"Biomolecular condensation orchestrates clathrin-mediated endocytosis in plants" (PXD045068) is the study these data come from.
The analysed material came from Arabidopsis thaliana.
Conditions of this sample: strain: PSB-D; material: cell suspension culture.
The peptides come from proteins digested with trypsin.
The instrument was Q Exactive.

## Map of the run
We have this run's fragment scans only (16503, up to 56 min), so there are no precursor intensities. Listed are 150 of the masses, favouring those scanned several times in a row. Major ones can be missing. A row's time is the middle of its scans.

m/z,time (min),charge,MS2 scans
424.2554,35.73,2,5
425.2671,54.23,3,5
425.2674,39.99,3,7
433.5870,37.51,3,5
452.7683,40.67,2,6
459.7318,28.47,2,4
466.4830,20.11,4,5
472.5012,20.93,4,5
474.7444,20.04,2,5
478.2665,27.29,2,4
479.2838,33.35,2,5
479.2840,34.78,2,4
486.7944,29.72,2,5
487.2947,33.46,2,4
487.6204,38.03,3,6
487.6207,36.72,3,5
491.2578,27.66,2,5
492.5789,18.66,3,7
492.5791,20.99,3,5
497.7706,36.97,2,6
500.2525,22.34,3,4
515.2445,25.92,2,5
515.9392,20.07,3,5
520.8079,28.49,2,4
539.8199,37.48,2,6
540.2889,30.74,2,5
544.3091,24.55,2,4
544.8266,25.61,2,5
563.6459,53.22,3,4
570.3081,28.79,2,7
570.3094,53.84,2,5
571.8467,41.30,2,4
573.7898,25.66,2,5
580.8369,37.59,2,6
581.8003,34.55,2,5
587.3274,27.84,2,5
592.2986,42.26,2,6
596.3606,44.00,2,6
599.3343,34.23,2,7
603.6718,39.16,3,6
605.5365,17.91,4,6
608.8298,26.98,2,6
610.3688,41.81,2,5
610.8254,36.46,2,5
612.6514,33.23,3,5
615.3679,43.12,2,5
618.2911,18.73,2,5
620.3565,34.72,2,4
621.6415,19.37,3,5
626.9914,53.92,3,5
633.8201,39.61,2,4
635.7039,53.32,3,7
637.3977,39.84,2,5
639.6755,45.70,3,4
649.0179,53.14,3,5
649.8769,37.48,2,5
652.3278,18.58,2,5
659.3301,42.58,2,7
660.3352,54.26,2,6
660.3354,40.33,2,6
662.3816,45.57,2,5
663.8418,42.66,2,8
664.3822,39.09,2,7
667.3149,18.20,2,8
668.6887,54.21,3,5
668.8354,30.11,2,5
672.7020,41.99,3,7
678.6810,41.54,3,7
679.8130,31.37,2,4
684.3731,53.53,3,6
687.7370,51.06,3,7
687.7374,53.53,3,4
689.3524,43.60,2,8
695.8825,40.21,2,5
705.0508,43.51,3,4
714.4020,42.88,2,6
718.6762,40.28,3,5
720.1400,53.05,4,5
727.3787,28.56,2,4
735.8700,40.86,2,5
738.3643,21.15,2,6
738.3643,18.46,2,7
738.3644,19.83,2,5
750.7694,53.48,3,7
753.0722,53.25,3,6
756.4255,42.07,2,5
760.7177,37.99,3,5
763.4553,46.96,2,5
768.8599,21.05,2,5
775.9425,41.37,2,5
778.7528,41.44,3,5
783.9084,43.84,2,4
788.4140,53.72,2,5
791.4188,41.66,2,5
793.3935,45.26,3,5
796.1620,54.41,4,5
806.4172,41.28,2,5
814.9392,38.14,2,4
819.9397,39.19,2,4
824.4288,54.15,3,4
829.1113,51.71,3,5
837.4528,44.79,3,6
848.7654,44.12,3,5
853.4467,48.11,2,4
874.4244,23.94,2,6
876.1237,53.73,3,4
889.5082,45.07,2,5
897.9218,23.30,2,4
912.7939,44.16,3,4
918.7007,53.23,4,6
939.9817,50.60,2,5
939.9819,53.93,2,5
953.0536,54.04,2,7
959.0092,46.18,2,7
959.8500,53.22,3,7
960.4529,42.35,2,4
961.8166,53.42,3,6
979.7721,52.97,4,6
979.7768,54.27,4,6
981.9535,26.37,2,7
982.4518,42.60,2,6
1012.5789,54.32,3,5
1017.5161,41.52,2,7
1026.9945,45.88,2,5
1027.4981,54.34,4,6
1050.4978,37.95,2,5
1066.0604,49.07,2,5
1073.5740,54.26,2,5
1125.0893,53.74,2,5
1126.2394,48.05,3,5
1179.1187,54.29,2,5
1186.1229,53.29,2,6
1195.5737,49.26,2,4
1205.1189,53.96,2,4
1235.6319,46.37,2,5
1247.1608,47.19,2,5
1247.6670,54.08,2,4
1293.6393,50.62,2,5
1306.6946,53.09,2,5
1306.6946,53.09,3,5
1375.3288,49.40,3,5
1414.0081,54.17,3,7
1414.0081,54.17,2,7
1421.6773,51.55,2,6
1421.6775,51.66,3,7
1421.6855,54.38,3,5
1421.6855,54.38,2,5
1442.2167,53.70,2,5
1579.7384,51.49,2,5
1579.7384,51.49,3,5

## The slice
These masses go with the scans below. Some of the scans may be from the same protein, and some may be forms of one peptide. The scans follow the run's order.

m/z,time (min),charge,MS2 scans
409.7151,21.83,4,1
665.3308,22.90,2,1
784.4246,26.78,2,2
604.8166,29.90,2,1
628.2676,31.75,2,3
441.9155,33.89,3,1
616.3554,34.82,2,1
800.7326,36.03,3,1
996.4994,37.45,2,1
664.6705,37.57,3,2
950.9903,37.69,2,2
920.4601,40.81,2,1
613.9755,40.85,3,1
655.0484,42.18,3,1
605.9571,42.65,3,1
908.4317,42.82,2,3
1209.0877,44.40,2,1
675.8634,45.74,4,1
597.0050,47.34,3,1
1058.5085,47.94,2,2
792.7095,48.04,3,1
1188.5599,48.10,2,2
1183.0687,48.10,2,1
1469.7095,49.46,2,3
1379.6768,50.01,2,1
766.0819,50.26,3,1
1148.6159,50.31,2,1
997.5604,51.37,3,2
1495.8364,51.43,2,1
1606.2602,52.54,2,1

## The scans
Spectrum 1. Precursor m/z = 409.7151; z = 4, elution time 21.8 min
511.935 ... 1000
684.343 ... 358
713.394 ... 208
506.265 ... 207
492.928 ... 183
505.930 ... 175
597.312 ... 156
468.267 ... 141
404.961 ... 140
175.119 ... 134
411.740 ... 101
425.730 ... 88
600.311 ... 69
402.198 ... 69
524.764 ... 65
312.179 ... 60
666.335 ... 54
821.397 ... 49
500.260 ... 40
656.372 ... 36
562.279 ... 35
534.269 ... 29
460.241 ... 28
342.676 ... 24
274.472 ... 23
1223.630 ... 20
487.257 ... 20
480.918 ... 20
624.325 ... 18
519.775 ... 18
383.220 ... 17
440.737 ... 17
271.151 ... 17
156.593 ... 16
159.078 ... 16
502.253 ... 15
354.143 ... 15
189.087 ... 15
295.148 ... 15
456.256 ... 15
Match: TGGRLESLHSEGVHR as its M+1 isotope
Assignment confidence: 99%
Alternative assignments: -
Peak identities: 511.935 y14+++ | 684.343 y6 | 492.928 y13+++ | 597.312 y5 | 468.267 y4 | 404.961 prec-H2O++++ | 175.119 y1 | 402.198 y7-H2O++ | 312.179 y2 | 666.335 y6-H2O | 821.397 y7 | 342.676 y6++ | 274.472 y7+++ | 519.775 b10++ | 271.151 internal-GGR | 156.593 y2++ | 159.078 b2 | 502.253 y9-H2O++ | 354.143 internal-HSE | 295.148 y2-NH3 | 456.256 internal-GRLE

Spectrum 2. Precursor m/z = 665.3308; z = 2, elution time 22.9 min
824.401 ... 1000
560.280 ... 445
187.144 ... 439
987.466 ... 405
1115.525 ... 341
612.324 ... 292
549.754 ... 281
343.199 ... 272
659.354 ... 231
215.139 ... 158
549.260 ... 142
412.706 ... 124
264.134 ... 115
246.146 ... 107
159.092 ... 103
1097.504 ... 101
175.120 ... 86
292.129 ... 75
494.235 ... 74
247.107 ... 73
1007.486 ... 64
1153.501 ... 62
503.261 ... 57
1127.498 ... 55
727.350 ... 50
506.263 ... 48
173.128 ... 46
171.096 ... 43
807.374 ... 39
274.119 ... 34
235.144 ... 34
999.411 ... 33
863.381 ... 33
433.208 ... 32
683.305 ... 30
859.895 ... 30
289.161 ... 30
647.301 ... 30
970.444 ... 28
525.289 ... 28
Match: TIQYPDSHVNR
Assignment confidence: 99%
Alternative assignments: -
Peak identities: 824.401 y7 | 187.144 a2 | 987.466 y8 | 1115.525 y9 | 612.324 y5 | 549.754 y9-NH3++ | 343.199 b3 | 215.139 b2 | 549.260 y9-H2O++ | 412.706 y7++ | 264.134 internal-QY-CO | 1097.504 y9-H2O | 175.120 y1 | 292.129 internal-QY | 494.235 y8++ | 727.350 y6 | 506.263 b4 | 807.374 y7-NH3 | 289.161 y2 | 970.444 y8-NH3 | 525.289 y4

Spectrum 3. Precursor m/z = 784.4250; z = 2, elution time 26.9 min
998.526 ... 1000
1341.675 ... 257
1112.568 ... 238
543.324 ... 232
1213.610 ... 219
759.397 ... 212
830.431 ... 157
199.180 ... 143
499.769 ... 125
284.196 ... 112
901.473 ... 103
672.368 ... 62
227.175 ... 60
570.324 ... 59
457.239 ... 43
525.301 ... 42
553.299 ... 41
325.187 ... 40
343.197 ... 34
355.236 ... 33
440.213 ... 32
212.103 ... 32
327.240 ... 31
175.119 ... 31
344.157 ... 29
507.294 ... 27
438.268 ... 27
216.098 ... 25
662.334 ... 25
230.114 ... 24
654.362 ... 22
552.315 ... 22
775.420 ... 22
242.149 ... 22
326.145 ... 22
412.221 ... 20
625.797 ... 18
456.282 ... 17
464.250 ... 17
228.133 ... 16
Match: IIGATNPAASEPGTIR
Assignment confidence: 99%
Alternative assignments: -
Peak identities: 998.526 y10 | 1341.675 y14 | 1112.568 y11 | 543.324 y5 | 1213.610 y12 | 759.397 y7 | 830.431 y8 | 199.180 a2 | 499.769 y10++ | 284.196 b3 | 901.473 y9 | 672.368 y6 | 227.175 b2 | 570.324 b6 | 553.299 b6-NH3 | 343.197 internal-IGAT | 355.236 b4 | 212.103 internal-NP | 327.240 a4 | 175.119 y1 | 344.157 internal-GATN | 438.268 b5-H2O | 216.098 internal-TN | 662.334 y14-H2O++ | 230.114 internal-GAT | 654.362 y6-H2O | 552.315 b6-H2O | 775.420 prec-H2O++ | 242.149 internal-IGA | 456.282 b5

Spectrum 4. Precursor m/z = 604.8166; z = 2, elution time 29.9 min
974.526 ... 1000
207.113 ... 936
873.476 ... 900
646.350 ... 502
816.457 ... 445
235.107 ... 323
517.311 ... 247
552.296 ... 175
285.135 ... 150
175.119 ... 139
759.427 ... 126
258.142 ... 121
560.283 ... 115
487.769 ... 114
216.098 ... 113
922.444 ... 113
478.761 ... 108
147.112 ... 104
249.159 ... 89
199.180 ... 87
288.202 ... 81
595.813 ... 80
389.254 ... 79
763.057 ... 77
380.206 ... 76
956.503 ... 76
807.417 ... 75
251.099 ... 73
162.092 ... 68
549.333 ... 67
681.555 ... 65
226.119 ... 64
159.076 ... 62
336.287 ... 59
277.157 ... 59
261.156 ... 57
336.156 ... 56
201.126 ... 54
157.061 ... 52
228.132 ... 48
Match: SFTGGLEQTIR
Assignment confidence: 99%
Alternative assignments: -
Peak identities: 974.526 y9 | 207.113 a2 | 873.476 y8 | 646.350 y5 | 816.457 y7 | 235.107 b2 | 517.311 y4 | 552.296 y10-H2O++ | 175.119 y1 | 759.427 y6 | 487.769 y9++ | 216.098 internal-TGG | 478.761 y9-H2O++ | 288.202 y2 | 595.813 prec-H2O++ | 389.254 y3 | 956.503 y9-H2O | 159.076 internal-TG | 336.156 b3 | 228.132 internal-GGL

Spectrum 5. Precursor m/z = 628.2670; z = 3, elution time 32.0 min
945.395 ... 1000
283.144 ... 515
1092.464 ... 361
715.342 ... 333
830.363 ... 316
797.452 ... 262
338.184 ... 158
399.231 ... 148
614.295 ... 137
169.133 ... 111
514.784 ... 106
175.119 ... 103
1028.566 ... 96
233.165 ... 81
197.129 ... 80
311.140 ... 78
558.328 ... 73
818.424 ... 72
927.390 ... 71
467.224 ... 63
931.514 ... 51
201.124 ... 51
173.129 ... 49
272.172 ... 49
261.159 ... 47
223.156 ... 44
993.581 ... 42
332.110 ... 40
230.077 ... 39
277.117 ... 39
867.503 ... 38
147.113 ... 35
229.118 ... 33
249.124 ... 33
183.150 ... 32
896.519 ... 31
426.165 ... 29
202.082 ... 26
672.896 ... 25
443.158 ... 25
Match: no reliable match
A peptide near this m/z would explain some peaks: YFDDTFEYR (2+), giving 175.119 y1 | 311.140 b2 | 338.184 y2 | 426.165 b3 | 467.224 y3 | 614.295 y4 | 715.342 y5 | 830.363 y6 | 945.395 y7 | 1092.464 y8

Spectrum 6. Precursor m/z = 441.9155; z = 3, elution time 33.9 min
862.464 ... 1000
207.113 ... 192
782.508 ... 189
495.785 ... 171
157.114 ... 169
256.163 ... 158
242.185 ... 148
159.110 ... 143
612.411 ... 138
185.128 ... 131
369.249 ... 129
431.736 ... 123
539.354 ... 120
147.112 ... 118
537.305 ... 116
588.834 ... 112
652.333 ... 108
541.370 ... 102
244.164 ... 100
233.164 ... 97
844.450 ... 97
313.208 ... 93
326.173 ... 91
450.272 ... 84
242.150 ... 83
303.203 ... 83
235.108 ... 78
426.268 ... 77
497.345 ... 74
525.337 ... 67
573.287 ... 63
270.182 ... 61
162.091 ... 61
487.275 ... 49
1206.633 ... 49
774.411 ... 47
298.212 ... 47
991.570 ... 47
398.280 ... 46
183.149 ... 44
Match: FSVKPLDSFGVK
Assignment confidence: 99%
Alternative assignments: -
Peak identities: 862.464 y8 | 207.113 a2 | 495.785 y9++ | 431.736 y8++ | 147.112 y1 | 537.305 y5 | 588.834 y11++ | 652.333 y6 | 844.450 y8-H2O | 326.173 internal-PLD | 450.272 y4 | 303.203 y3 | 235.108 b2 | 487.275 y9-NH3++
Probable co-eluting peptide: VGLALALKP (2+), giving 244.164 y2 | 270.182 b3 | 525.337 b6 | 541.370 y5 | 612.411 y6 | 782.508 y8

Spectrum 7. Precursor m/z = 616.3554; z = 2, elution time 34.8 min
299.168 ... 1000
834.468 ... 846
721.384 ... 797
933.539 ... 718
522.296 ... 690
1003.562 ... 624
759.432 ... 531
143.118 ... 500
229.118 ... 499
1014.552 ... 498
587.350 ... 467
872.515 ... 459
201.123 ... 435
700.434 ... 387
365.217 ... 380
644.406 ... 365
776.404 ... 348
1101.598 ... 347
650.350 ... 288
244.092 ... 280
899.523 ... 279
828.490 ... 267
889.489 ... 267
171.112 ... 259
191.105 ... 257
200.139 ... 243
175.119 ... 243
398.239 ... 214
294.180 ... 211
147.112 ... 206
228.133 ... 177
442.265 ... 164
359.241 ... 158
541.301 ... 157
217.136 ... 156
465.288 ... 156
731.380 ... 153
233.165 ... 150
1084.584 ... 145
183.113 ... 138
Match: AVQVIADAVAFK
Assignment confidence: 99%
Alternative assignments: -
Peak identities: 299.168 b3 | 834.468 y8 | 721.384 y7 | 933.539 y9 | 522.296 y10-H2O++ | 143.118 a2 | 365.217 y3 | 650.350 y6 | 171.112 b2 | 200.139 internal-VQ-CO | 398.239 b4 | 294.180 y2 | 147.112 y1 | 228.133 internal-VQ
Probable co-eluting peptide: VEMLDGVTIVR (2+), giving 175.119 y1 | 229.118 b2 | 644.406 y6 | 759.432 y7 | 872.515 y8 | 1003.562 y9

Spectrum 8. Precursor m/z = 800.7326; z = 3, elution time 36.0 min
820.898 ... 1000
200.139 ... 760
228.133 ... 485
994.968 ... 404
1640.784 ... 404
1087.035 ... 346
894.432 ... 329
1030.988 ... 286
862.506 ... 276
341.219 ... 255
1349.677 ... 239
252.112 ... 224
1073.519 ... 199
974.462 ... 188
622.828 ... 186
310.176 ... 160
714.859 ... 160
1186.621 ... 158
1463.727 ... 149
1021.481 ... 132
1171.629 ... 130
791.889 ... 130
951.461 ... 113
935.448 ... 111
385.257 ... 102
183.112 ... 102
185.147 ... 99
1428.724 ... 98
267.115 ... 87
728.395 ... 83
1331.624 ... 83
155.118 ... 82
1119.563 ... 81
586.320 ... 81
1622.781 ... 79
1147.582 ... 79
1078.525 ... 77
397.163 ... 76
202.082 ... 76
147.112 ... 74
Match: NILASNFPDGEENHPQTLLYK
Assignment confidence: 99%
Alternative assignments: -
Peak identities: 820.898 y14++ | 200.139 a2 | 228.133 b2 | 994.968 y17++ | 1640.784 y14 | 1087.035 y19++ | 894.432 y15++ | 862.506 y7 | 341.219 b3 | 310.176 y2 | 714.859 y12++ | 1021.481 y18-H2O++ | 951.461 y16++ | 1428.724 y12 | 1622.781 y14-H2O | 1078.525 y19-NH3++ | 202.082 internal-SN | 147.112 y1

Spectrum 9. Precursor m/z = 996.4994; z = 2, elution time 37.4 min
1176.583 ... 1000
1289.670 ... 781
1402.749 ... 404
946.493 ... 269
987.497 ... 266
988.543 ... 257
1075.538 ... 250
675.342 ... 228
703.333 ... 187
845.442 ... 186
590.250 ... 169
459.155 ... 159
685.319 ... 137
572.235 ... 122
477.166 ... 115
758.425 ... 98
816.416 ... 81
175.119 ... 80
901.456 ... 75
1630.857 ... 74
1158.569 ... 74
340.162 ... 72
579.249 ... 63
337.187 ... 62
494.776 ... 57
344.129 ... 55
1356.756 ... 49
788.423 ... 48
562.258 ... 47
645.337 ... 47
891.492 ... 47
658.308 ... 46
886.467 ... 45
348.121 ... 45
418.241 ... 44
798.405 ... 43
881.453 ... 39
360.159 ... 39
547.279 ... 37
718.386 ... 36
Match: ETMDLLITETGIGAEKDR
Assignment confidence: 99%
Alternative assignments: -
Peak identities: 1176.583 y11 | 1289.670 y12 | 1402.749 y13 | 946.493 y9 | 987.497 prec-H2O++ | 1075.538 y10 | 675.342 y6 | 703.333 b6 | 845.442 y8 | 590.250 b5 | 459.155 b4-H2O | 685.319 b6-H2O | 572.235 b5-H2O | 477.166 b4 | 758.425 y14++ | 816.416 b7 | 175.119 y1 | 1630.857 y15 | 1158.569 y11-H2O | 344.129 b3-H2O | 788.423 y7 | 645.337 y12++ | 658.308 y6-NH3 | 348.121 internal-TMD | 418.241 y3 | 798.405 b7-H2O | 881.453 y16++ | 360.159 internal-MDL | 547.279 y4

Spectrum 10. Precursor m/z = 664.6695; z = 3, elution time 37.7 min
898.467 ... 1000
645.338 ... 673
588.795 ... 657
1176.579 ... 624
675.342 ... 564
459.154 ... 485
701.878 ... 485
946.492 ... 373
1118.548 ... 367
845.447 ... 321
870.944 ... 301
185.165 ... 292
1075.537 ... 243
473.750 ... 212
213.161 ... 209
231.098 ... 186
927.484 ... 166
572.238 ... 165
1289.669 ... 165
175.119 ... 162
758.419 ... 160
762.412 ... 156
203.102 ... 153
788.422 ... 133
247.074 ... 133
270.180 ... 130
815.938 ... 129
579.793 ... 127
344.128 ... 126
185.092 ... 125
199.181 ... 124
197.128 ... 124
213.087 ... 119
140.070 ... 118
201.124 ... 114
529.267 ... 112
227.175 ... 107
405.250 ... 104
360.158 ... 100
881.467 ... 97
Same neutral mass as scan 9, in a different charge state and at about the same time. Shared peaks include scan 9's y8, y9, y10, y11, y12, y12++, y14++ and y16++.
Match: ETMDLLITETGIGAEKDR
Assignment confidence: 99%
Alternative assignments: -
Peak identities: 645.338 y12++ | 588.795 y11++ | 1176.579 y11 | 675.342 y6 | 459.154 b4-H2O | 701.878 y13++ | 946.492 y9 | 845.447 y8 | 1075.537 y10 | 473.750 y9++ | 231.098 b2 | 572.238 b5-H2O | 1289.669 y12 | 175.119 y1 | 758.419 y14++ | 203.102 a2 | 788.422 y7 | 247.074 internal-MD | 815.938 y15++ | 579.793 y11-H2O++ | 344.128 b3-H2O | 199.181 internal-LL-CO | 213.087 b2-H2O | 529.267 y4-H2O | 227.175 internal-LL | 360.158 internal-MDL | 881.467 y16++

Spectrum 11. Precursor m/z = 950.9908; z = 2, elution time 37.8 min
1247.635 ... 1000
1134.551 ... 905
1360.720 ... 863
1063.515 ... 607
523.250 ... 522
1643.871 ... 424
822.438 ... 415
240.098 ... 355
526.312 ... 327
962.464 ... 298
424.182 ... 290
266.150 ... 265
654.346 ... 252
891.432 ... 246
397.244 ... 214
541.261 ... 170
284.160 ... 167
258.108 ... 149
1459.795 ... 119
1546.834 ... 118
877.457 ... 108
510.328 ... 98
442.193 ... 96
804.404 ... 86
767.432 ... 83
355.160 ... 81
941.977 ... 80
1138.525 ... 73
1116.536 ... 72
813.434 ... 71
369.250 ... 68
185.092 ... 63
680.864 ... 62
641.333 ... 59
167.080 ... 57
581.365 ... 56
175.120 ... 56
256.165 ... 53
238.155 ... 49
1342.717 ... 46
Match: [Acetyl]-SQPSVILATASYDHTIR
Assignment confidence: 99%
Alternative assignments: -
Peak identities: 1247.635 y11 | 1134.551 y10 | 1360.720 y12 | 1063.515 y9 | 523.250 b5-H2O | 1643.871 y15 | 822.438 y15++ | 240.098 b2-H2O | 526.312 y4 | 962.464 y8 | 424.182 b4-H2O | 266.150 internal-PSV-H2O | 654.346 b6 | 891.432 y7 | 397.244 internal-PSVI | 541.261 b5 | 284.160 internal-PSV | 258.108 b2 | 1459.795 y13 | 1546.834 y14 | 877.457 y16-H2O++ | 510.328 internal-PSVIL | 442.193 b4 | 804.404 y6 | 767.432 b7 | 355.160 b3 | 941.977 prec-H2O++ | 1116.536 y10-H2O | 813.434 y15-H2O++ | 185.092 internal-PS | 680.864 y12++ | 641.333 y5 | 167.080 internal-PS-H2O | 581.365 internal-PSVILA | 175.120 y1 | 1342.717 y12-H2O

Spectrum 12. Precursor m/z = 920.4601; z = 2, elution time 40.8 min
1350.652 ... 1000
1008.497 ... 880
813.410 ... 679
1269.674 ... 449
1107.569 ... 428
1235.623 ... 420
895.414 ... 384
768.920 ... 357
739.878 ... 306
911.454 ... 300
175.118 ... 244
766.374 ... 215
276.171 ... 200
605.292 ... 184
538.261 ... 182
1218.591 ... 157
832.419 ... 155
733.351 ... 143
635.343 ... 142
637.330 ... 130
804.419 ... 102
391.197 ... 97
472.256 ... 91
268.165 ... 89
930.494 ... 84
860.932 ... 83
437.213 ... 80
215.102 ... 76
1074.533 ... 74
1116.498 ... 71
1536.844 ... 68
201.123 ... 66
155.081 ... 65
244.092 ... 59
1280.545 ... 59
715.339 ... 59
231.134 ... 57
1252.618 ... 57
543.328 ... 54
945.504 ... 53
Match: VDFKDQVLEEVTFDR
Assignment confidence: 99%
Alternative assignments: -
Peak identities: 1350.652 y11 | 1008.497 y8 | 813.410 y13++ | 1107.569 y9 | 1235.623 y10 | 895.414 y7 | 739.878 y12++ | 911.454 prec-H2O++ | 175.118 y1 | 766.374 y6 | 276.171 internal-FK | 605.292 b5 | 538.261 y4 | 1218.591 y10-NH3 | 832.419 b7 | 733.351 b6 | 637.330 y5 | 804.419 a7 | 391.197 internal-DFK | 472.256 b4-H2O | 437.213 y3 | 215.102 b2 | 201.123 internal-VT | 244.092 internal-DQ | 715.339 b6-H2O | 945.504 b8

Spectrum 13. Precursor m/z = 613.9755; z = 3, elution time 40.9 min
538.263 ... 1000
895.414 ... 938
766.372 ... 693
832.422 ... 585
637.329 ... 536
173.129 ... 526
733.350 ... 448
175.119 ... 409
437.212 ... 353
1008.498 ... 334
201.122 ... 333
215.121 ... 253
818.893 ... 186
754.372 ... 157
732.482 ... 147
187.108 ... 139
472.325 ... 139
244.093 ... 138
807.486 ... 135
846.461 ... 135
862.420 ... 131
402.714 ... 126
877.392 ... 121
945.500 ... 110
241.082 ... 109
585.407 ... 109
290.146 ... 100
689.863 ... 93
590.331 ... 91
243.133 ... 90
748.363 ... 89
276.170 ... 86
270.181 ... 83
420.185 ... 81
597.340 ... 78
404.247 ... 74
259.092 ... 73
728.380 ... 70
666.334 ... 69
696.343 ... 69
The same neutral mass as scan 12, in a different charge state and at about the same time. The peaks in common include that scan's b8, y1, y3, y4, y5, y6, y7 and y8.
Match: VDFKDQVLEEVTFDR
Assignment confidence: 99%
Alternative assignments: -
Peak identities: 538.263 y4 | 895.414 y7 | 766.372 y6 | 832.422 b7 | 637.329 y5 | 173.129 internal-VT-CO | 733.350 b6 | 175.119 y1 | 437.212 y3 | 1008.498 y8 | 201.122 internal-VT | 187.108 a2 | 244.093 internal-DQ | 945.500 b8 | 241.082 internal-EE-H2O | 290.146 y2 | 243.133 internal-LE | 748.363 y6-H2O | 276.170 internal-FK | 420.185 y3-NH3 | 259.092 internal-EE

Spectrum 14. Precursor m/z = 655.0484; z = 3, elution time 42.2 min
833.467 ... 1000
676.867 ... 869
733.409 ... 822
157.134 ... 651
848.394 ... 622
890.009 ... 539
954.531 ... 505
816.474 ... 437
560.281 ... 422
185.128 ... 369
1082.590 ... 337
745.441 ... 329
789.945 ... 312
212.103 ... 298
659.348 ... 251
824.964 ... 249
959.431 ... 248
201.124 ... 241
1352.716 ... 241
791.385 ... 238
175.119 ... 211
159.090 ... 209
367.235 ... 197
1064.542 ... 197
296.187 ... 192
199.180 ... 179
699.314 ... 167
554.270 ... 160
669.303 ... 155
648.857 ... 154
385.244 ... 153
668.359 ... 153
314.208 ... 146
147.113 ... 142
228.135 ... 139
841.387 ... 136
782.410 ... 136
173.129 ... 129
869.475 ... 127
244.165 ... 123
Match: AIISLIGNVQHSSLILER
Assignment confidence: 90%
Alternative assignments: -
Peak identities: 833.467 y15++ | 676.867 y12++ | 733.409 y13++ | 157.134 a2 | 890.009 y16++ | 954.531 y8 | 185.128 b2 | 1082.590 y9 | 789.945 y14++ | 201.124 internal-IS | 1352.716 y12 | 175.119 y1 | 367.235 b4-H2O | 385.244 b4 | 668.359 y12-NH3++ | 314.208 internal-IIS | 228.135 internal-VQ | 173.129 internal-IS-CO

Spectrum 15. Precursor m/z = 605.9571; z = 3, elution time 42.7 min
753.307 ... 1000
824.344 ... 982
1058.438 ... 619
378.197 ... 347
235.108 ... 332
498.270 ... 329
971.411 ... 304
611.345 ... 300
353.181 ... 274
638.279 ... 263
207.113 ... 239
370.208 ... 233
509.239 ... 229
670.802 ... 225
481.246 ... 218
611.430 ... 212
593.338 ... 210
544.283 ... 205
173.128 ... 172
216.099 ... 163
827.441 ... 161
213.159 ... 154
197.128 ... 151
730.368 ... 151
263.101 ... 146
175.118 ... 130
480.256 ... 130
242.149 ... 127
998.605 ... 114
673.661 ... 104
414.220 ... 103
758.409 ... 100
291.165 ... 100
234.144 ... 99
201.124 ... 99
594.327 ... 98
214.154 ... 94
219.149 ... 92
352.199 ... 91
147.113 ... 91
Match: QIQQLFSFADEMSGSK
Assignment confidence: 99%
Alternative assignments: -
Peak identities: 753.307 y7 | 824.344 y8 | 1058.438 y10 | 378.197 y4 | 235.108 internal-FS | 498.270 b4 | 971.411 y9 | 611.345 b5 | 353.181 b3-NH3 | 638.279 y6 | 207.113 internal-FS-CO | 370.208 b3 | 509.239 y5 | 481.246 b4-NH3 | 593.338 b5-H2O | 827.441 b7-H2O | 480.256 b4-H2O | 242.149 b2 | 758.409 b6 | 291.165 y3 | 234.144 y2 | 594.327 b5-NH3 | 214.154 a2 | 352.199 b3-H2O | 147.113 y1

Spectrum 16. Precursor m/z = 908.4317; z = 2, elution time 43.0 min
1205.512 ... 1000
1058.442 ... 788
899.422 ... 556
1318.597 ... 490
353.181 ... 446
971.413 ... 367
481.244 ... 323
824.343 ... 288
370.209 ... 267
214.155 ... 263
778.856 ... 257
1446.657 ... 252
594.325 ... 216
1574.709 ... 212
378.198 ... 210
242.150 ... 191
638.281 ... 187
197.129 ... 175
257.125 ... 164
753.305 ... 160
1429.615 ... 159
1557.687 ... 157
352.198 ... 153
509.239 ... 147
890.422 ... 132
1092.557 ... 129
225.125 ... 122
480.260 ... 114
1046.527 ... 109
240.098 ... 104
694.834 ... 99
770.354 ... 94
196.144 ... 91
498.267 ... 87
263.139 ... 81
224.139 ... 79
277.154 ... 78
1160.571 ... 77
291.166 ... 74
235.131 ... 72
Same neutral mass as scan 15, at another charge and at about the same time. Shared peaks include scan 15's y3, y4, y5, y6, y7, y8, y9 and y10.
Match: QIQQLFSFADEMSGSK
Assignment confidence: 99%
Alternative assignments: -
Peak identities: 1205.512 y11 | 1058.442 y10 | 899.422 prec-H2O++ | 1318.597 y12 | 353.181 b3-NH3 | 971.413 y9 | 481.244 b4-NH3 | 824.343 y8 | 370.209 b3 | 214.155 a2 | 778.856 y14-H2O++ | 1446.657 y13 | 594.325 b5-NH3 | 1574.709 y14 | 378.198 y4 | 242.150 b2 | 638.281 y6 | 257.125 internal-QQ | 753.305 y7 | 1429.615 y13-NH3 | 1557.687 y14-NH3 | 352.198 b3-H2O | 509.239 y5 | 225.125 b2-NH3 | 480.260 b4-H2O | 1046.527 b9-NH3 | 498.267 b4 | 224.139 b2-H2O | 1160.571 b10-H2O | 291.166 y3

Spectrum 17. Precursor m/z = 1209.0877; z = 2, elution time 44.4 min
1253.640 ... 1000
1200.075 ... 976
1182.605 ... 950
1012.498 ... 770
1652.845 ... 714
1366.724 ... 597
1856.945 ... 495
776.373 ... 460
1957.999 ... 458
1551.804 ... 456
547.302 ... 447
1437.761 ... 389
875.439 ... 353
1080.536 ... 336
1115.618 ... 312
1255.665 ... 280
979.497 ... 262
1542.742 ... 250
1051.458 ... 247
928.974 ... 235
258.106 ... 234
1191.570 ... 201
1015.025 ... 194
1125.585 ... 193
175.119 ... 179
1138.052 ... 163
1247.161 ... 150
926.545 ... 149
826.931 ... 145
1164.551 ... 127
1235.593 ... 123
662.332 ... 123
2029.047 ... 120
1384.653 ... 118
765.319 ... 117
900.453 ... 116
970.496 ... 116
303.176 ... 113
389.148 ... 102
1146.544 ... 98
Match: AADMATGFTNALAGLHVNDMIQR
Assignment confidence: 99%
Alternative assignments: -
Peak identities: 1253.640 y11 | 1200.075 prec-H2O++ | 1182.605 y10 | 1012.498 y8 | 1652.845 y15 | 1366.724 y12 | 1856.945 y17 | 776.373 y6 | 1957.999 y18 | 1551.804 y14 | 547.302 y4 | 1437.761 y13 | 875.439 y7 | 1080.536 y20++ | 979.497 y18++ | 1542.742 b16 | 1051.458 b11 | 928.974 y17++ | 258.106 b3 | 1015.025 y19++ | 1125.585 y9 | 175.119 y1 | 1138.052 y21++ | 826.931 y15++ | 662.332 y5 | 2029.047 y19 | 765.319 b8 | 970.496 y18-H2O++ | 303.176 y2 | 389.148 b4

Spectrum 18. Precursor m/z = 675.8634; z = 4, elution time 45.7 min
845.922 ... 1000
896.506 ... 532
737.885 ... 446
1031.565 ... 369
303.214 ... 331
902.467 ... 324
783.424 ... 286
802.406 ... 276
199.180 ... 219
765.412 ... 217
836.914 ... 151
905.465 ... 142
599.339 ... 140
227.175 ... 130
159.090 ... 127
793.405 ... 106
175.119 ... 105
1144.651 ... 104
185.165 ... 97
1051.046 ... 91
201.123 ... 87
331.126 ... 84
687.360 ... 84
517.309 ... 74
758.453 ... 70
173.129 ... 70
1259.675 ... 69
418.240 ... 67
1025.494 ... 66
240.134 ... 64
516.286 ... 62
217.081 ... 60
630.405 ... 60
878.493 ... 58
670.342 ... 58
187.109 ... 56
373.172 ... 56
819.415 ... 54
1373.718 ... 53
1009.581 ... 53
Match: LLEKDPSLLSETNDLWSQIVDKR as its M+1 isotope
Assignment confidence: 99%
Alternative assignments: -
Peak identities: 845.922 y14++ | 896.506 b8 | 737.885 y12++ | 1031.565 y8 | 303.214 y2 | 902.467 y15++ | 783.424 b7 | 802.406 y13++ | 199.180 a2 | 765.412 b7-H2O | 836.914 y14-H2O++ | 599.339 b5 | 227.175 b2 | 159.090 immonium W | 793.405 y13-H2O++ | 175.119 y1 | 1144.651 y9 | 1051.046 y18++ | 201.123 internal-SL | 331.126 internal-TND | 687.360 y11++ | 517.309 y4 | 758.453 y6 | 173.129 internal-SL-CO | 1259.675 y10 | 418.240 y3 | 516.286 y8++ | 217.081 internal-SE | 878.493 b8-H2O | 373.172 internal-EKD | 1373.718 y11

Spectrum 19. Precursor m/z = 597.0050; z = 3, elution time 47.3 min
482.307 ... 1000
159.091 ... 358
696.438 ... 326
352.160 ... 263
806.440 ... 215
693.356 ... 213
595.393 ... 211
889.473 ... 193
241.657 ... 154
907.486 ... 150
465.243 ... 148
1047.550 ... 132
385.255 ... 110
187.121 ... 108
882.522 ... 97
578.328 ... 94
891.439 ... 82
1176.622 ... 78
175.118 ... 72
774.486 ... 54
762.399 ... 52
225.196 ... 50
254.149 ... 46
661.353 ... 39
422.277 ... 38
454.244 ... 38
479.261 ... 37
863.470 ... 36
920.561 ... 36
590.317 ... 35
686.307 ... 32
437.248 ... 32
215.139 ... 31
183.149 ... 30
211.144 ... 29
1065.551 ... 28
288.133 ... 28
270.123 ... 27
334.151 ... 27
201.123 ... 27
Match: DVHILDLTWTLPPLR
Assignment confidence: 99%
Alternative assignments: -
Peak identities: 482.307 y4 | 159.091 immonium W | 696.438 y6 | 352.160 b3 | 806.440 b7 | 693.356 b6 | 595.393 y5 | 889.473 b8-H2O | 241.657 y4++ | 907.486 b8 | 465.243 b4 | 385.255 y3 | 882.522 y7 | 578.328 b5 | 175.118 y1 | 454.244 b8++ | 479.261 internal-HILD | 437.248 a4 | 215.139 internal-LT | 183.149 internal-LP-CO | 211.144 internal-LP | 288.133 internal-TW | 270.123 internal-TW-H2O | 334.151 b3-H2O

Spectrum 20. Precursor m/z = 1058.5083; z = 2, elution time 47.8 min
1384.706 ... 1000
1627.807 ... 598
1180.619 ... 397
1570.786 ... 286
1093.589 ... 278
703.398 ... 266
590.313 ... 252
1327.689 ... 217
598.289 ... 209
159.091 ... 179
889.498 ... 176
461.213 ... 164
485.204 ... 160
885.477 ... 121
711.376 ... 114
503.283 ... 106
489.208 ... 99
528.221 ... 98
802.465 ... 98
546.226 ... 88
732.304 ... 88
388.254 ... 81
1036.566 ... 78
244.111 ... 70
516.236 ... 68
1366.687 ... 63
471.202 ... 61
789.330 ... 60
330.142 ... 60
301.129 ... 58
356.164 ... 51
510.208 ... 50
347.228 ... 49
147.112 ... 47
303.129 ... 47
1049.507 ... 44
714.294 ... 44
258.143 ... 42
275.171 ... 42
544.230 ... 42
Match: STGGWGWGFSGFSVLSDLQK
Assignment confidence: 99%
Alternative assignments: -
Peak identities: 1384.706 y13 | 1627.807 y15 | 1180.619 y11 | 1570.786 y14 | 1093.589 y10 | 703.398 y6 | 590.313 y5 | 1327.689 y12 | 159.091 immonium W | 889.498 y8 | 461.213 a5 | 503.283 y4 | 489.208 b5 | 528.221 b6-H2O | 802.465 y7 | 546.226 b6 | 732.304 b7 | 388.254 y3 | 1036.566 y9 | 1366.687 y13-H2O | 471.202 b5-H2O | 789.330 b8 | 301.129 internal-GGW | 147.112 y1 | 303.129 b4 | 1049.507 prec-H2O++ | 714.294 b7-H2O | 258.143 y2-NH3 | 275.171 y2

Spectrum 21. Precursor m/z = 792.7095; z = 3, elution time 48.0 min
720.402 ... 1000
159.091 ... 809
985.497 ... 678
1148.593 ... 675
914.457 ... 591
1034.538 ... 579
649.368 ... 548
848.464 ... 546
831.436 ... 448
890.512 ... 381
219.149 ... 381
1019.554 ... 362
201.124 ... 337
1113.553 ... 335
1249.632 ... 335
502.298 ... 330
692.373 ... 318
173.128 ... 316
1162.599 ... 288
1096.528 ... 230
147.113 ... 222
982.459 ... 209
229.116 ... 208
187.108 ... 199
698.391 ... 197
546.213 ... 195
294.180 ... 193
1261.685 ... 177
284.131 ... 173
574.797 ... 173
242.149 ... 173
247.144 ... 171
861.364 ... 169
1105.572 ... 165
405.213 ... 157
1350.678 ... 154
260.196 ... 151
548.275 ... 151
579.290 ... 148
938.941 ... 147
Match: VFDDSVESFTSGAWQAFGNALK
Assignment confidence: 99%
Alternative assignments: -
Peak identities: 720.402 y7 | 159.091 immonium W | 1034.538 y9 | 649.368 y6 | 848.464 y8 | 831.436 y8-NH3 | 219.149 a2 | 1249.632 y12 | 502.298 y5 | 1162.599 y11 | 147.113 y1 | 187.108 internal-SV | 247.144 b2 | 861.364 b8-H2O | 1105.572 y10 | 1350.678 y13 | 260.196 y2

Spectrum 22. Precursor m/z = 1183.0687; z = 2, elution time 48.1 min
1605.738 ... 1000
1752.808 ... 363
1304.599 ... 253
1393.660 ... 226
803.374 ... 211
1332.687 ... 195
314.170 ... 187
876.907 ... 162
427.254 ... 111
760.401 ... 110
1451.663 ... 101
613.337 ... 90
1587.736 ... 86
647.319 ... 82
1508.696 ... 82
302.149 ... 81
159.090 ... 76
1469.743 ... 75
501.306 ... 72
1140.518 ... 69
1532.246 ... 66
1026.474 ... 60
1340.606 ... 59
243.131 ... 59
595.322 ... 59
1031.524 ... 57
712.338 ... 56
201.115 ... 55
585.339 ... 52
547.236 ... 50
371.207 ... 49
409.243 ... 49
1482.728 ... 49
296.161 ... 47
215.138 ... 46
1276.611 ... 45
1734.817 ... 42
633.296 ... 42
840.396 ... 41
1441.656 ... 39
Match: EIALWFPDGPVNWQSSVHPW
Assignment confidence: 99%
Alternative assignments: -
Peak identities: 1605.738 y14 | 1752.808 y15 | 1393.660 y12 | 803.374 y14++ | 314.170 b3 | 876.907 y15++ | 427.254 b4 | 760.401 b6 | 613.337 b5 | 1587.736 y14-H2O | 1508.696 y13 | 302.149 y2 | 159.090 immonium W | 1140.518 y9 | 1026.474 y8 | 243.131 b2 | 595.322 b5-H2O | 712.338 y6 | 585.339 a5 | 371.207 internal-ALW | 409.243 b4-H2O | 296.161 b3-H2O | 215.138 a2 | 840.396 y7

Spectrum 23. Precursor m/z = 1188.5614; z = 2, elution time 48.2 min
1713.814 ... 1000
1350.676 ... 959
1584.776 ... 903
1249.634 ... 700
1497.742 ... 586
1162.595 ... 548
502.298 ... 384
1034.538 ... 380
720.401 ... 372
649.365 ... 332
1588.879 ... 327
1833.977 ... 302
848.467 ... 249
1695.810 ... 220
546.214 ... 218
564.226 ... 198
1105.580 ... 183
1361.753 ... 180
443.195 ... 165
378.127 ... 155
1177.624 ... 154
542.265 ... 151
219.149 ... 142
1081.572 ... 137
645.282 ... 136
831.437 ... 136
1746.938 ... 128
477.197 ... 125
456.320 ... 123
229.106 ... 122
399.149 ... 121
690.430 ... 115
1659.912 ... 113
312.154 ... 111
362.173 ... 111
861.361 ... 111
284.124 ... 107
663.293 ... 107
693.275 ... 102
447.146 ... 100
The same neutral mass as scan 21, at another charge and at about the same time. Recurring here: that scan's y6, y7, y8, y9, y10, y11, y12 and y13.
Match: VFDDSVESFTSGAWQAFGNALK
Assignment confidence: 99%
Alternative assignments: -
Peak identities: 1713.814 y16 | 1350.676 y13 | 1584.776 y15 | 1249.634 y12 | 1497.742 y14 | 1162.595 y11 | 502.298 y5 | 1034.538 y9 | 720.401 y7 | 649.365 y6 | 848.467 y8 | 1695.810 y16-H2O | 546.214 b5-H2O | 564.226 b5 | 1105.580 y10 | 378.127 internal-FDD | 219.149 a2 | 645.282 b6-H2O | 831.437 y8-NH3 | 477.197 b4 | 362.173 b3 | 861.361 b8-H2O | 663.293 b6

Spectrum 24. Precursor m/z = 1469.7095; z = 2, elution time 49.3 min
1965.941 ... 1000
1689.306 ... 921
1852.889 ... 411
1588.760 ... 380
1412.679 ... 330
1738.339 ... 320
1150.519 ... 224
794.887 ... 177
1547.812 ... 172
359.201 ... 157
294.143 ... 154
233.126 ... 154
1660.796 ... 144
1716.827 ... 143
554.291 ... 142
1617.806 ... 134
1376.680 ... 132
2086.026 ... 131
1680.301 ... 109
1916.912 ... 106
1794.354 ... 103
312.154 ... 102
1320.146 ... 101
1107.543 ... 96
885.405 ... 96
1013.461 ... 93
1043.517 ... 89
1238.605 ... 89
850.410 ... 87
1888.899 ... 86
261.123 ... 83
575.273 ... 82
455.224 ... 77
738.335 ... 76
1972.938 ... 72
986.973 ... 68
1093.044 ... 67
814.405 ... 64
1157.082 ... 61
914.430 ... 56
Match: none found

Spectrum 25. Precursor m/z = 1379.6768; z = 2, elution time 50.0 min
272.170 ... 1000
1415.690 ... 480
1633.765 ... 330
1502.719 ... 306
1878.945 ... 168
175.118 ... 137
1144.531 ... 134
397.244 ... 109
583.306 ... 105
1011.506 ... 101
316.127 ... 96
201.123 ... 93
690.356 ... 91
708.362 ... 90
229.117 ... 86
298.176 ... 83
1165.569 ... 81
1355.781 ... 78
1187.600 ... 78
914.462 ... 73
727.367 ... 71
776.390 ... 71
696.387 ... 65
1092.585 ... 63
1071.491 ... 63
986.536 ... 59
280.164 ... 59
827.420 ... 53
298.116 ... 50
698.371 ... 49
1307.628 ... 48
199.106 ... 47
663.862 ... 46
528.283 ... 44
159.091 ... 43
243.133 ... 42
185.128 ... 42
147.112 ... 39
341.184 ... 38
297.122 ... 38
Match: EWLPTVVGEIMSPMGPASVEFIDPR as its M+1 isotope
Assignment confidence: 90%
Alternative assignments: -
Peak identities: 272.170 y2 | 1415.690 y13 | 1633.765 y15 | 1502.719 y14 | 175.118 y1 | 397.244 internal-PTVV | 583.306 internal-PTVVGE | 1011.506 b9 | 316.127 b2 | 201.123 internal-TV | 229.117 internal-VE | 298.176 internal-PTV | 1187.600 y11 | 776.390 y6 | 280.164 internal-PTV-H2O | 298.116 b2-H2O | 199.106 internal-PT | 159.091 immonium W | 243.133 internal-EI

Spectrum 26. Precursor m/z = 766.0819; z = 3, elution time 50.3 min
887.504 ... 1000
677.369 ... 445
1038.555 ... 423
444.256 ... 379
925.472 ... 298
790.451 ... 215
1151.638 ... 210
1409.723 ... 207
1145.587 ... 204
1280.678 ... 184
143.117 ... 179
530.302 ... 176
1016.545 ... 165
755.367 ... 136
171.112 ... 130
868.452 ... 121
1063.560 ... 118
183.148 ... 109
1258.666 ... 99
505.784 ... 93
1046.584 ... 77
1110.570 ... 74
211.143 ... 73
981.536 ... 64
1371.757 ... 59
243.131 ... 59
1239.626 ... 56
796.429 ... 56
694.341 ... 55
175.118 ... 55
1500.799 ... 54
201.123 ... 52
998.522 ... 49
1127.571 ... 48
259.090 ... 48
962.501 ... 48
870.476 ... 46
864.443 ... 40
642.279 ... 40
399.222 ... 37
Match: AVLDLFHEIIEEPLFNQLR
Assignment confidence: 99%
Alternative assignments: -
Peak identities: 887.504 y7 | 677.369 y5 | 1038.555 b9 | 444.256 y7++ | 925.472 b8 | 790.451 y6 | 1151.638 b10 | 1409.723 b12 | 1145.587 y9 | 1280.678 b11 | 143.117 a2 | 530.302 y4 | 1016.545 y8 | 171.112 b2 | 1063.560 y17++ | 183.148 internal-PL-CO | 1258.666 y10 | 211.143 internal-PL | 1371.757 y11 | 243.131 internal-EI | 796.429 b7 | 175.118 y1 | 1500.799 y12 | 1127.571 y9-H2O | 259.090 internal-EE | 870.476 y7-NH3 | 399.222 b4

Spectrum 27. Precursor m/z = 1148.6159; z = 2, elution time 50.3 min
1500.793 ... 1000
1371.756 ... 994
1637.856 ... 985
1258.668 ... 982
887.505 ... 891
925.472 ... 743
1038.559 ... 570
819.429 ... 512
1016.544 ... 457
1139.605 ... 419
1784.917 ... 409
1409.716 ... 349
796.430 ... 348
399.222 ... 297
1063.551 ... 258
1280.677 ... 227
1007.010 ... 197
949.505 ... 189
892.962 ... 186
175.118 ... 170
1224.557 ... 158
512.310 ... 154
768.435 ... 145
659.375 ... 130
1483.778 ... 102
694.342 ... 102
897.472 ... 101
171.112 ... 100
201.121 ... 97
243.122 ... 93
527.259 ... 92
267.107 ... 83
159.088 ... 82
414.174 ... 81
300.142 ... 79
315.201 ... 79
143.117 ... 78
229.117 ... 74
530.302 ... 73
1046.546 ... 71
The same neutral mass as scan 26, in a different charge state and at about the same time. The peaks in common include scan 26's y1, y4, y7, y8, y10, y11, y12 and y17++.
Match: AVLDLFHEIIEEPLFNQLR
Assignment confidence: 99%
Alternative assignments: -
Peak identities: 1500.793 y12 | 1371.756 y11 | 1637.856 y13 | 1258.668 y10 | 887.505 y7 | 925.472 b8 | 1038.559 b9 | 819.429 y13++ | 1016.544 y8 | 1139.605 prec-H2O++ | 1784.917 y14 | 1409.716 b12 | 796.430 b7 | 399.222 b4 | 1063.551 y17++ | 1280.677 b11 | 1007.010 y16++ | 949.505 y15++ | 892.962 y14++ | 175.118 y1 | 512.310 b5 | 768.435 a7 | 659.375 b6 | 1483.778 y12-NH3 | 897.472 a8 | 171.112 b2 | 201.121 internal-LD-CO | 527.259 internal-LFHE | 267.107 internal-HE | 414.174 internal-FHE | 143.117 a2 | 229.117 internal-LD | 530.302 y4

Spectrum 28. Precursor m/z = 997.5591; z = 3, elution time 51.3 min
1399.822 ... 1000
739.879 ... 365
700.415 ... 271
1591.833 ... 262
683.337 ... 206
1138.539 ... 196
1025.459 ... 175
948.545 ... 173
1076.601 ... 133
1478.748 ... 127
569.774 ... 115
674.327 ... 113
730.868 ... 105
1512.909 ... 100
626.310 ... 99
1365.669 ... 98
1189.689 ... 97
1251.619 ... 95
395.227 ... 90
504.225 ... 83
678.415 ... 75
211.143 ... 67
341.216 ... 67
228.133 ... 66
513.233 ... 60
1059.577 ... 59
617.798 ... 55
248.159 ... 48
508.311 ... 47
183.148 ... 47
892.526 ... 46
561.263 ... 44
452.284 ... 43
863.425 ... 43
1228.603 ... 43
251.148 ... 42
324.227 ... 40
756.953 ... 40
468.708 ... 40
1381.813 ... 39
Match: IHSENTGNTAILNLLPLLQGNVGLIFTK
Assignment confidence: 99%
Alternative assignments: -
Peak identities: 1399.822 y13 | 739.879 b14++ | 700.415 y13++ | 1591.833 b15 | 683.337 b13++ | 1138.539 b11 | 1025.459 b10 | 948.545 y9 | 1076.601 y10 | 1478.748 b14 | 569.774 b11++ | 674.327 b13-H2O++ | 730.868 b14-H2O++ | 1512.909 y14 | 626.310 b12++ | 1365.669 b13 | 1189.689 y11 | 1251.619 b12 | 395.227 y3 | 504.225 b10-H2O++ | 678.415 y6 | 211.143 internal-LP | 341.216 internal-ILN | 228.133 internal-LN | 513.233 b10++ | 1059.577 y10-NH3 | 617.798 b12-NH3++ | 248.159 y2 | 508.311 y4 | 183.148 internal-LP-CO | 561.263 b11-NH3++ | 452.284 internal-PLLQ | 251.148 b2 | 324.227 internal-LLP | 756.953 y14++ | 468.708 b9-H2O++ | 1381.813 y13-H2O

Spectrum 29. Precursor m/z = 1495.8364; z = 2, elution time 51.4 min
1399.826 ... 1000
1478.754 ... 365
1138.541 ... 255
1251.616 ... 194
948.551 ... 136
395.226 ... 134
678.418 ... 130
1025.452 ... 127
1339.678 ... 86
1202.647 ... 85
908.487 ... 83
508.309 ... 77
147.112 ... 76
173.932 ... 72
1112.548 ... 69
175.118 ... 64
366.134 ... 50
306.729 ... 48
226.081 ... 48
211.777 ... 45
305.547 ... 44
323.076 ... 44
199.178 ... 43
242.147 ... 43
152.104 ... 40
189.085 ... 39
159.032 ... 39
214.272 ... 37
The same neutral mass as scan 28, at another charge and at about the same time. Shared peaks include that scan's b11, b12, b14, y3, y4, y6, y9 and y13.
Match: IHSENTGNTAILNLLPLLQGNVGLIFTK
Assignment confidence: 90%
Alternative assignments: -
Peak identities: 1399.826 y13 | 1478.754 b14 | 1138.541 b11 | 1251.616 b12 | 948.551 y9 | 395.226 y3 | 678.418 y6 | 1025.452 b10 | 508.309 y4 | 147.112 y1 | 242.147 internal-LQ

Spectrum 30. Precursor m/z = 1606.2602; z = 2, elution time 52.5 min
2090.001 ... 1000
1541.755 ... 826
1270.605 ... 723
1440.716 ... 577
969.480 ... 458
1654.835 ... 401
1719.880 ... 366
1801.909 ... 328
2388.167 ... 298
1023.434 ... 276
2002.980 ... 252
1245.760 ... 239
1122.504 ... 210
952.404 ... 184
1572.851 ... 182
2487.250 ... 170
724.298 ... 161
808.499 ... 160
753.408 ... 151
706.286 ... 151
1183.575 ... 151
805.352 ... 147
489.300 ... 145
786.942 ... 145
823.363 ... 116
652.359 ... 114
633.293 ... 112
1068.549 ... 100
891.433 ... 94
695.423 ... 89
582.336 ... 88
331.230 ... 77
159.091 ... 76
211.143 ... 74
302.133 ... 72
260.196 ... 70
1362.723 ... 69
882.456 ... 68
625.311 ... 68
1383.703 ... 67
Match: AETMAGYVEAVSNSFITGISDVSETYSAAIK
Assignment confidence: 90%
Alternative assignments: -
Peak identities: 2090.001 y20 | 1541.755 y15 | 1270.605 y12 | 1440.716 y14 | 969.480 y9 | 1654.835 y16 | 1801.909 y17 | 1023.434 b10 | 2002.980 y19 | 1122.504 b11 | 952.404 b9 | 724.298 b7 | 753.408 y7 | 706.286 b7-H2O | 1183.575 y11 | 805.352 b8-H2O | 489.300 y5 | 823.363 b8 | 652.359 y6 | 1068.549 y10 | 331.230 y3 | 302.133 b3 | 260.196 y2 | 882.456 y8 | 1383.703 y13

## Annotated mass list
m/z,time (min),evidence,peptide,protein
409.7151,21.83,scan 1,TGGRLESLHSEGVHR as its M+1 isotope,DUF7798 domain-containing protein (A0A178VMJ6)
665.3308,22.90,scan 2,TIQYPDSHVNR,LST8-1
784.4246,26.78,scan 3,IIGATNPAASEPGTIR,NDK1
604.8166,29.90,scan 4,SFTGGLEQTIR,T1G12.19
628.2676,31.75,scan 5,unknown,-
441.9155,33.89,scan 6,FSVKPLDSFGVK,T1G12.19
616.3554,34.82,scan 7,AVQVIADAVAFK,At1g06900
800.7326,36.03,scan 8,NILASNFPDGEENHPQTLLYK,T1G12.19
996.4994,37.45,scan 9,ETMDLLITETGIGAEKDR,DUF7798 domain-containing protein (A0A178VMJ6)
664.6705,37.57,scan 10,ETMDLLITETGIGAEKDR,DUF7798 domain-containing protein (A0A178VMJ6)
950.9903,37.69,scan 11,[Acetyl]-SQPSVILATASYDHTIR,LST8-1
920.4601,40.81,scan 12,VDFKDQVLEEVTFDR,DUF7798 domain-containing protein (A0A178VMJ6)
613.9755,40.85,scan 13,VDFKDQVLEEVTFDR,DUF7798 domain-containing protein (A0A178VMJ6)
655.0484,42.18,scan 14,AIISLIGNVQHSSLILER,AK1
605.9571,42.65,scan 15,QIQQLFSFADEMSGSK,DUF7798 domain-containing protein (A0A178VMJ6)
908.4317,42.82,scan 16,QIQQLFSFADEMSGSK,DUF7798 domain-containing protein (A0A178VMJ6)
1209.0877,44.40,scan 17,AADMATGFTNALAGLHVNDMIQR,DUF7798 domain-containing protein (A0A178VMJ6)
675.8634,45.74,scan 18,LLEKDPSLLSETNDLWSQIVDKR as its M+1 isotope,At1g06900
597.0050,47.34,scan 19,DVHILDLTWTLPPLR,At1g06900
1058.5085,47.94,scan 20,STGGWGWGFSGFSVLSDLQK,DUF7798 domain-containing protein (A0A178VMJ6)
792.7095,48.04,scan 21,VFDDSVESFTSGAWQAFGNALK,DUF7798 domain-containing protein (A0A178VMJ6)
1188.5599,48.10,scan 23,VFDDSVESFTSGAWQAFGNALK,DUF7798 domain-containing protein (A0A178VMJ6)
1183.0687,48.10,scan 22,EIALWFPDGPVNWQSSVHPW,NDK1
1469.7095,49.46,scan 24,unknown,-
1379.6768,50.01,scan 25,EWLPTVVGEIMSPMGPASVEFIDPR as its M+1 isotope,UPP
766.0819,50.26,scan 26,AVLDLFHEIIEEPLFNQLR,At1g06900
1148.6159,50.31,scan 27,AVLDLFHEIIEEPLFNQLR,At1g06900
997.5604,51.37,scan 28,IHSENTGNTAILNLLPLLQGNVGLIFTK,RPP0B
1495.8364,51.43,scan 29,IHSENTGNTAILNLLPLLQGNVGLIFTK,RPP0B
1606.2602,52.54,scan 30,AETMAGYVEAVSNSFITGISDVSETYSAAIK,DUF7798 domain-containing protein (A0A178VMJ6)

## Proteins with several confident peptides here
- Scans 1, 9, 10, 12, 13, 15, 16, 17, 20, 21, 23 and 30: 8 peptides of DUF7798 domain-containing protein (At2g15860, A0A178VMJ6). These scans cover residues 41-60, 139-160, 210-242, 288-303, 334-371 and 424-454 of its 512 residues.
- Scans 2 and 11: 2 peptides of Target of rapamycin complex subunit LST8-1 (LST8-1, Q9LV27). These scans cover residues 2-18 and 30-40 of its 305 residues.
- Scans 3 and 22: 2 peptides of Nucleoside diphosphate kinase 1 (NDK1, P39207). These scans cover residues 87-102 and 126-145 of its 149 residues.
- Scans 4, 6 and 8: 3 peptides of Uncharacterized protein T1G12.19 (T1G12.19, Q9CA03). These scans cover residues 605-616, 630-650 and 759-769 of its 963 residues.
- Scans 7, 18, 19, 26 and 27: 4 peptides of Nardilysin-like (At1g06900, F4HNU6). These scans cover residues 328-342, 834-852, 922-944 and 1003-1014 of its 1024 residues.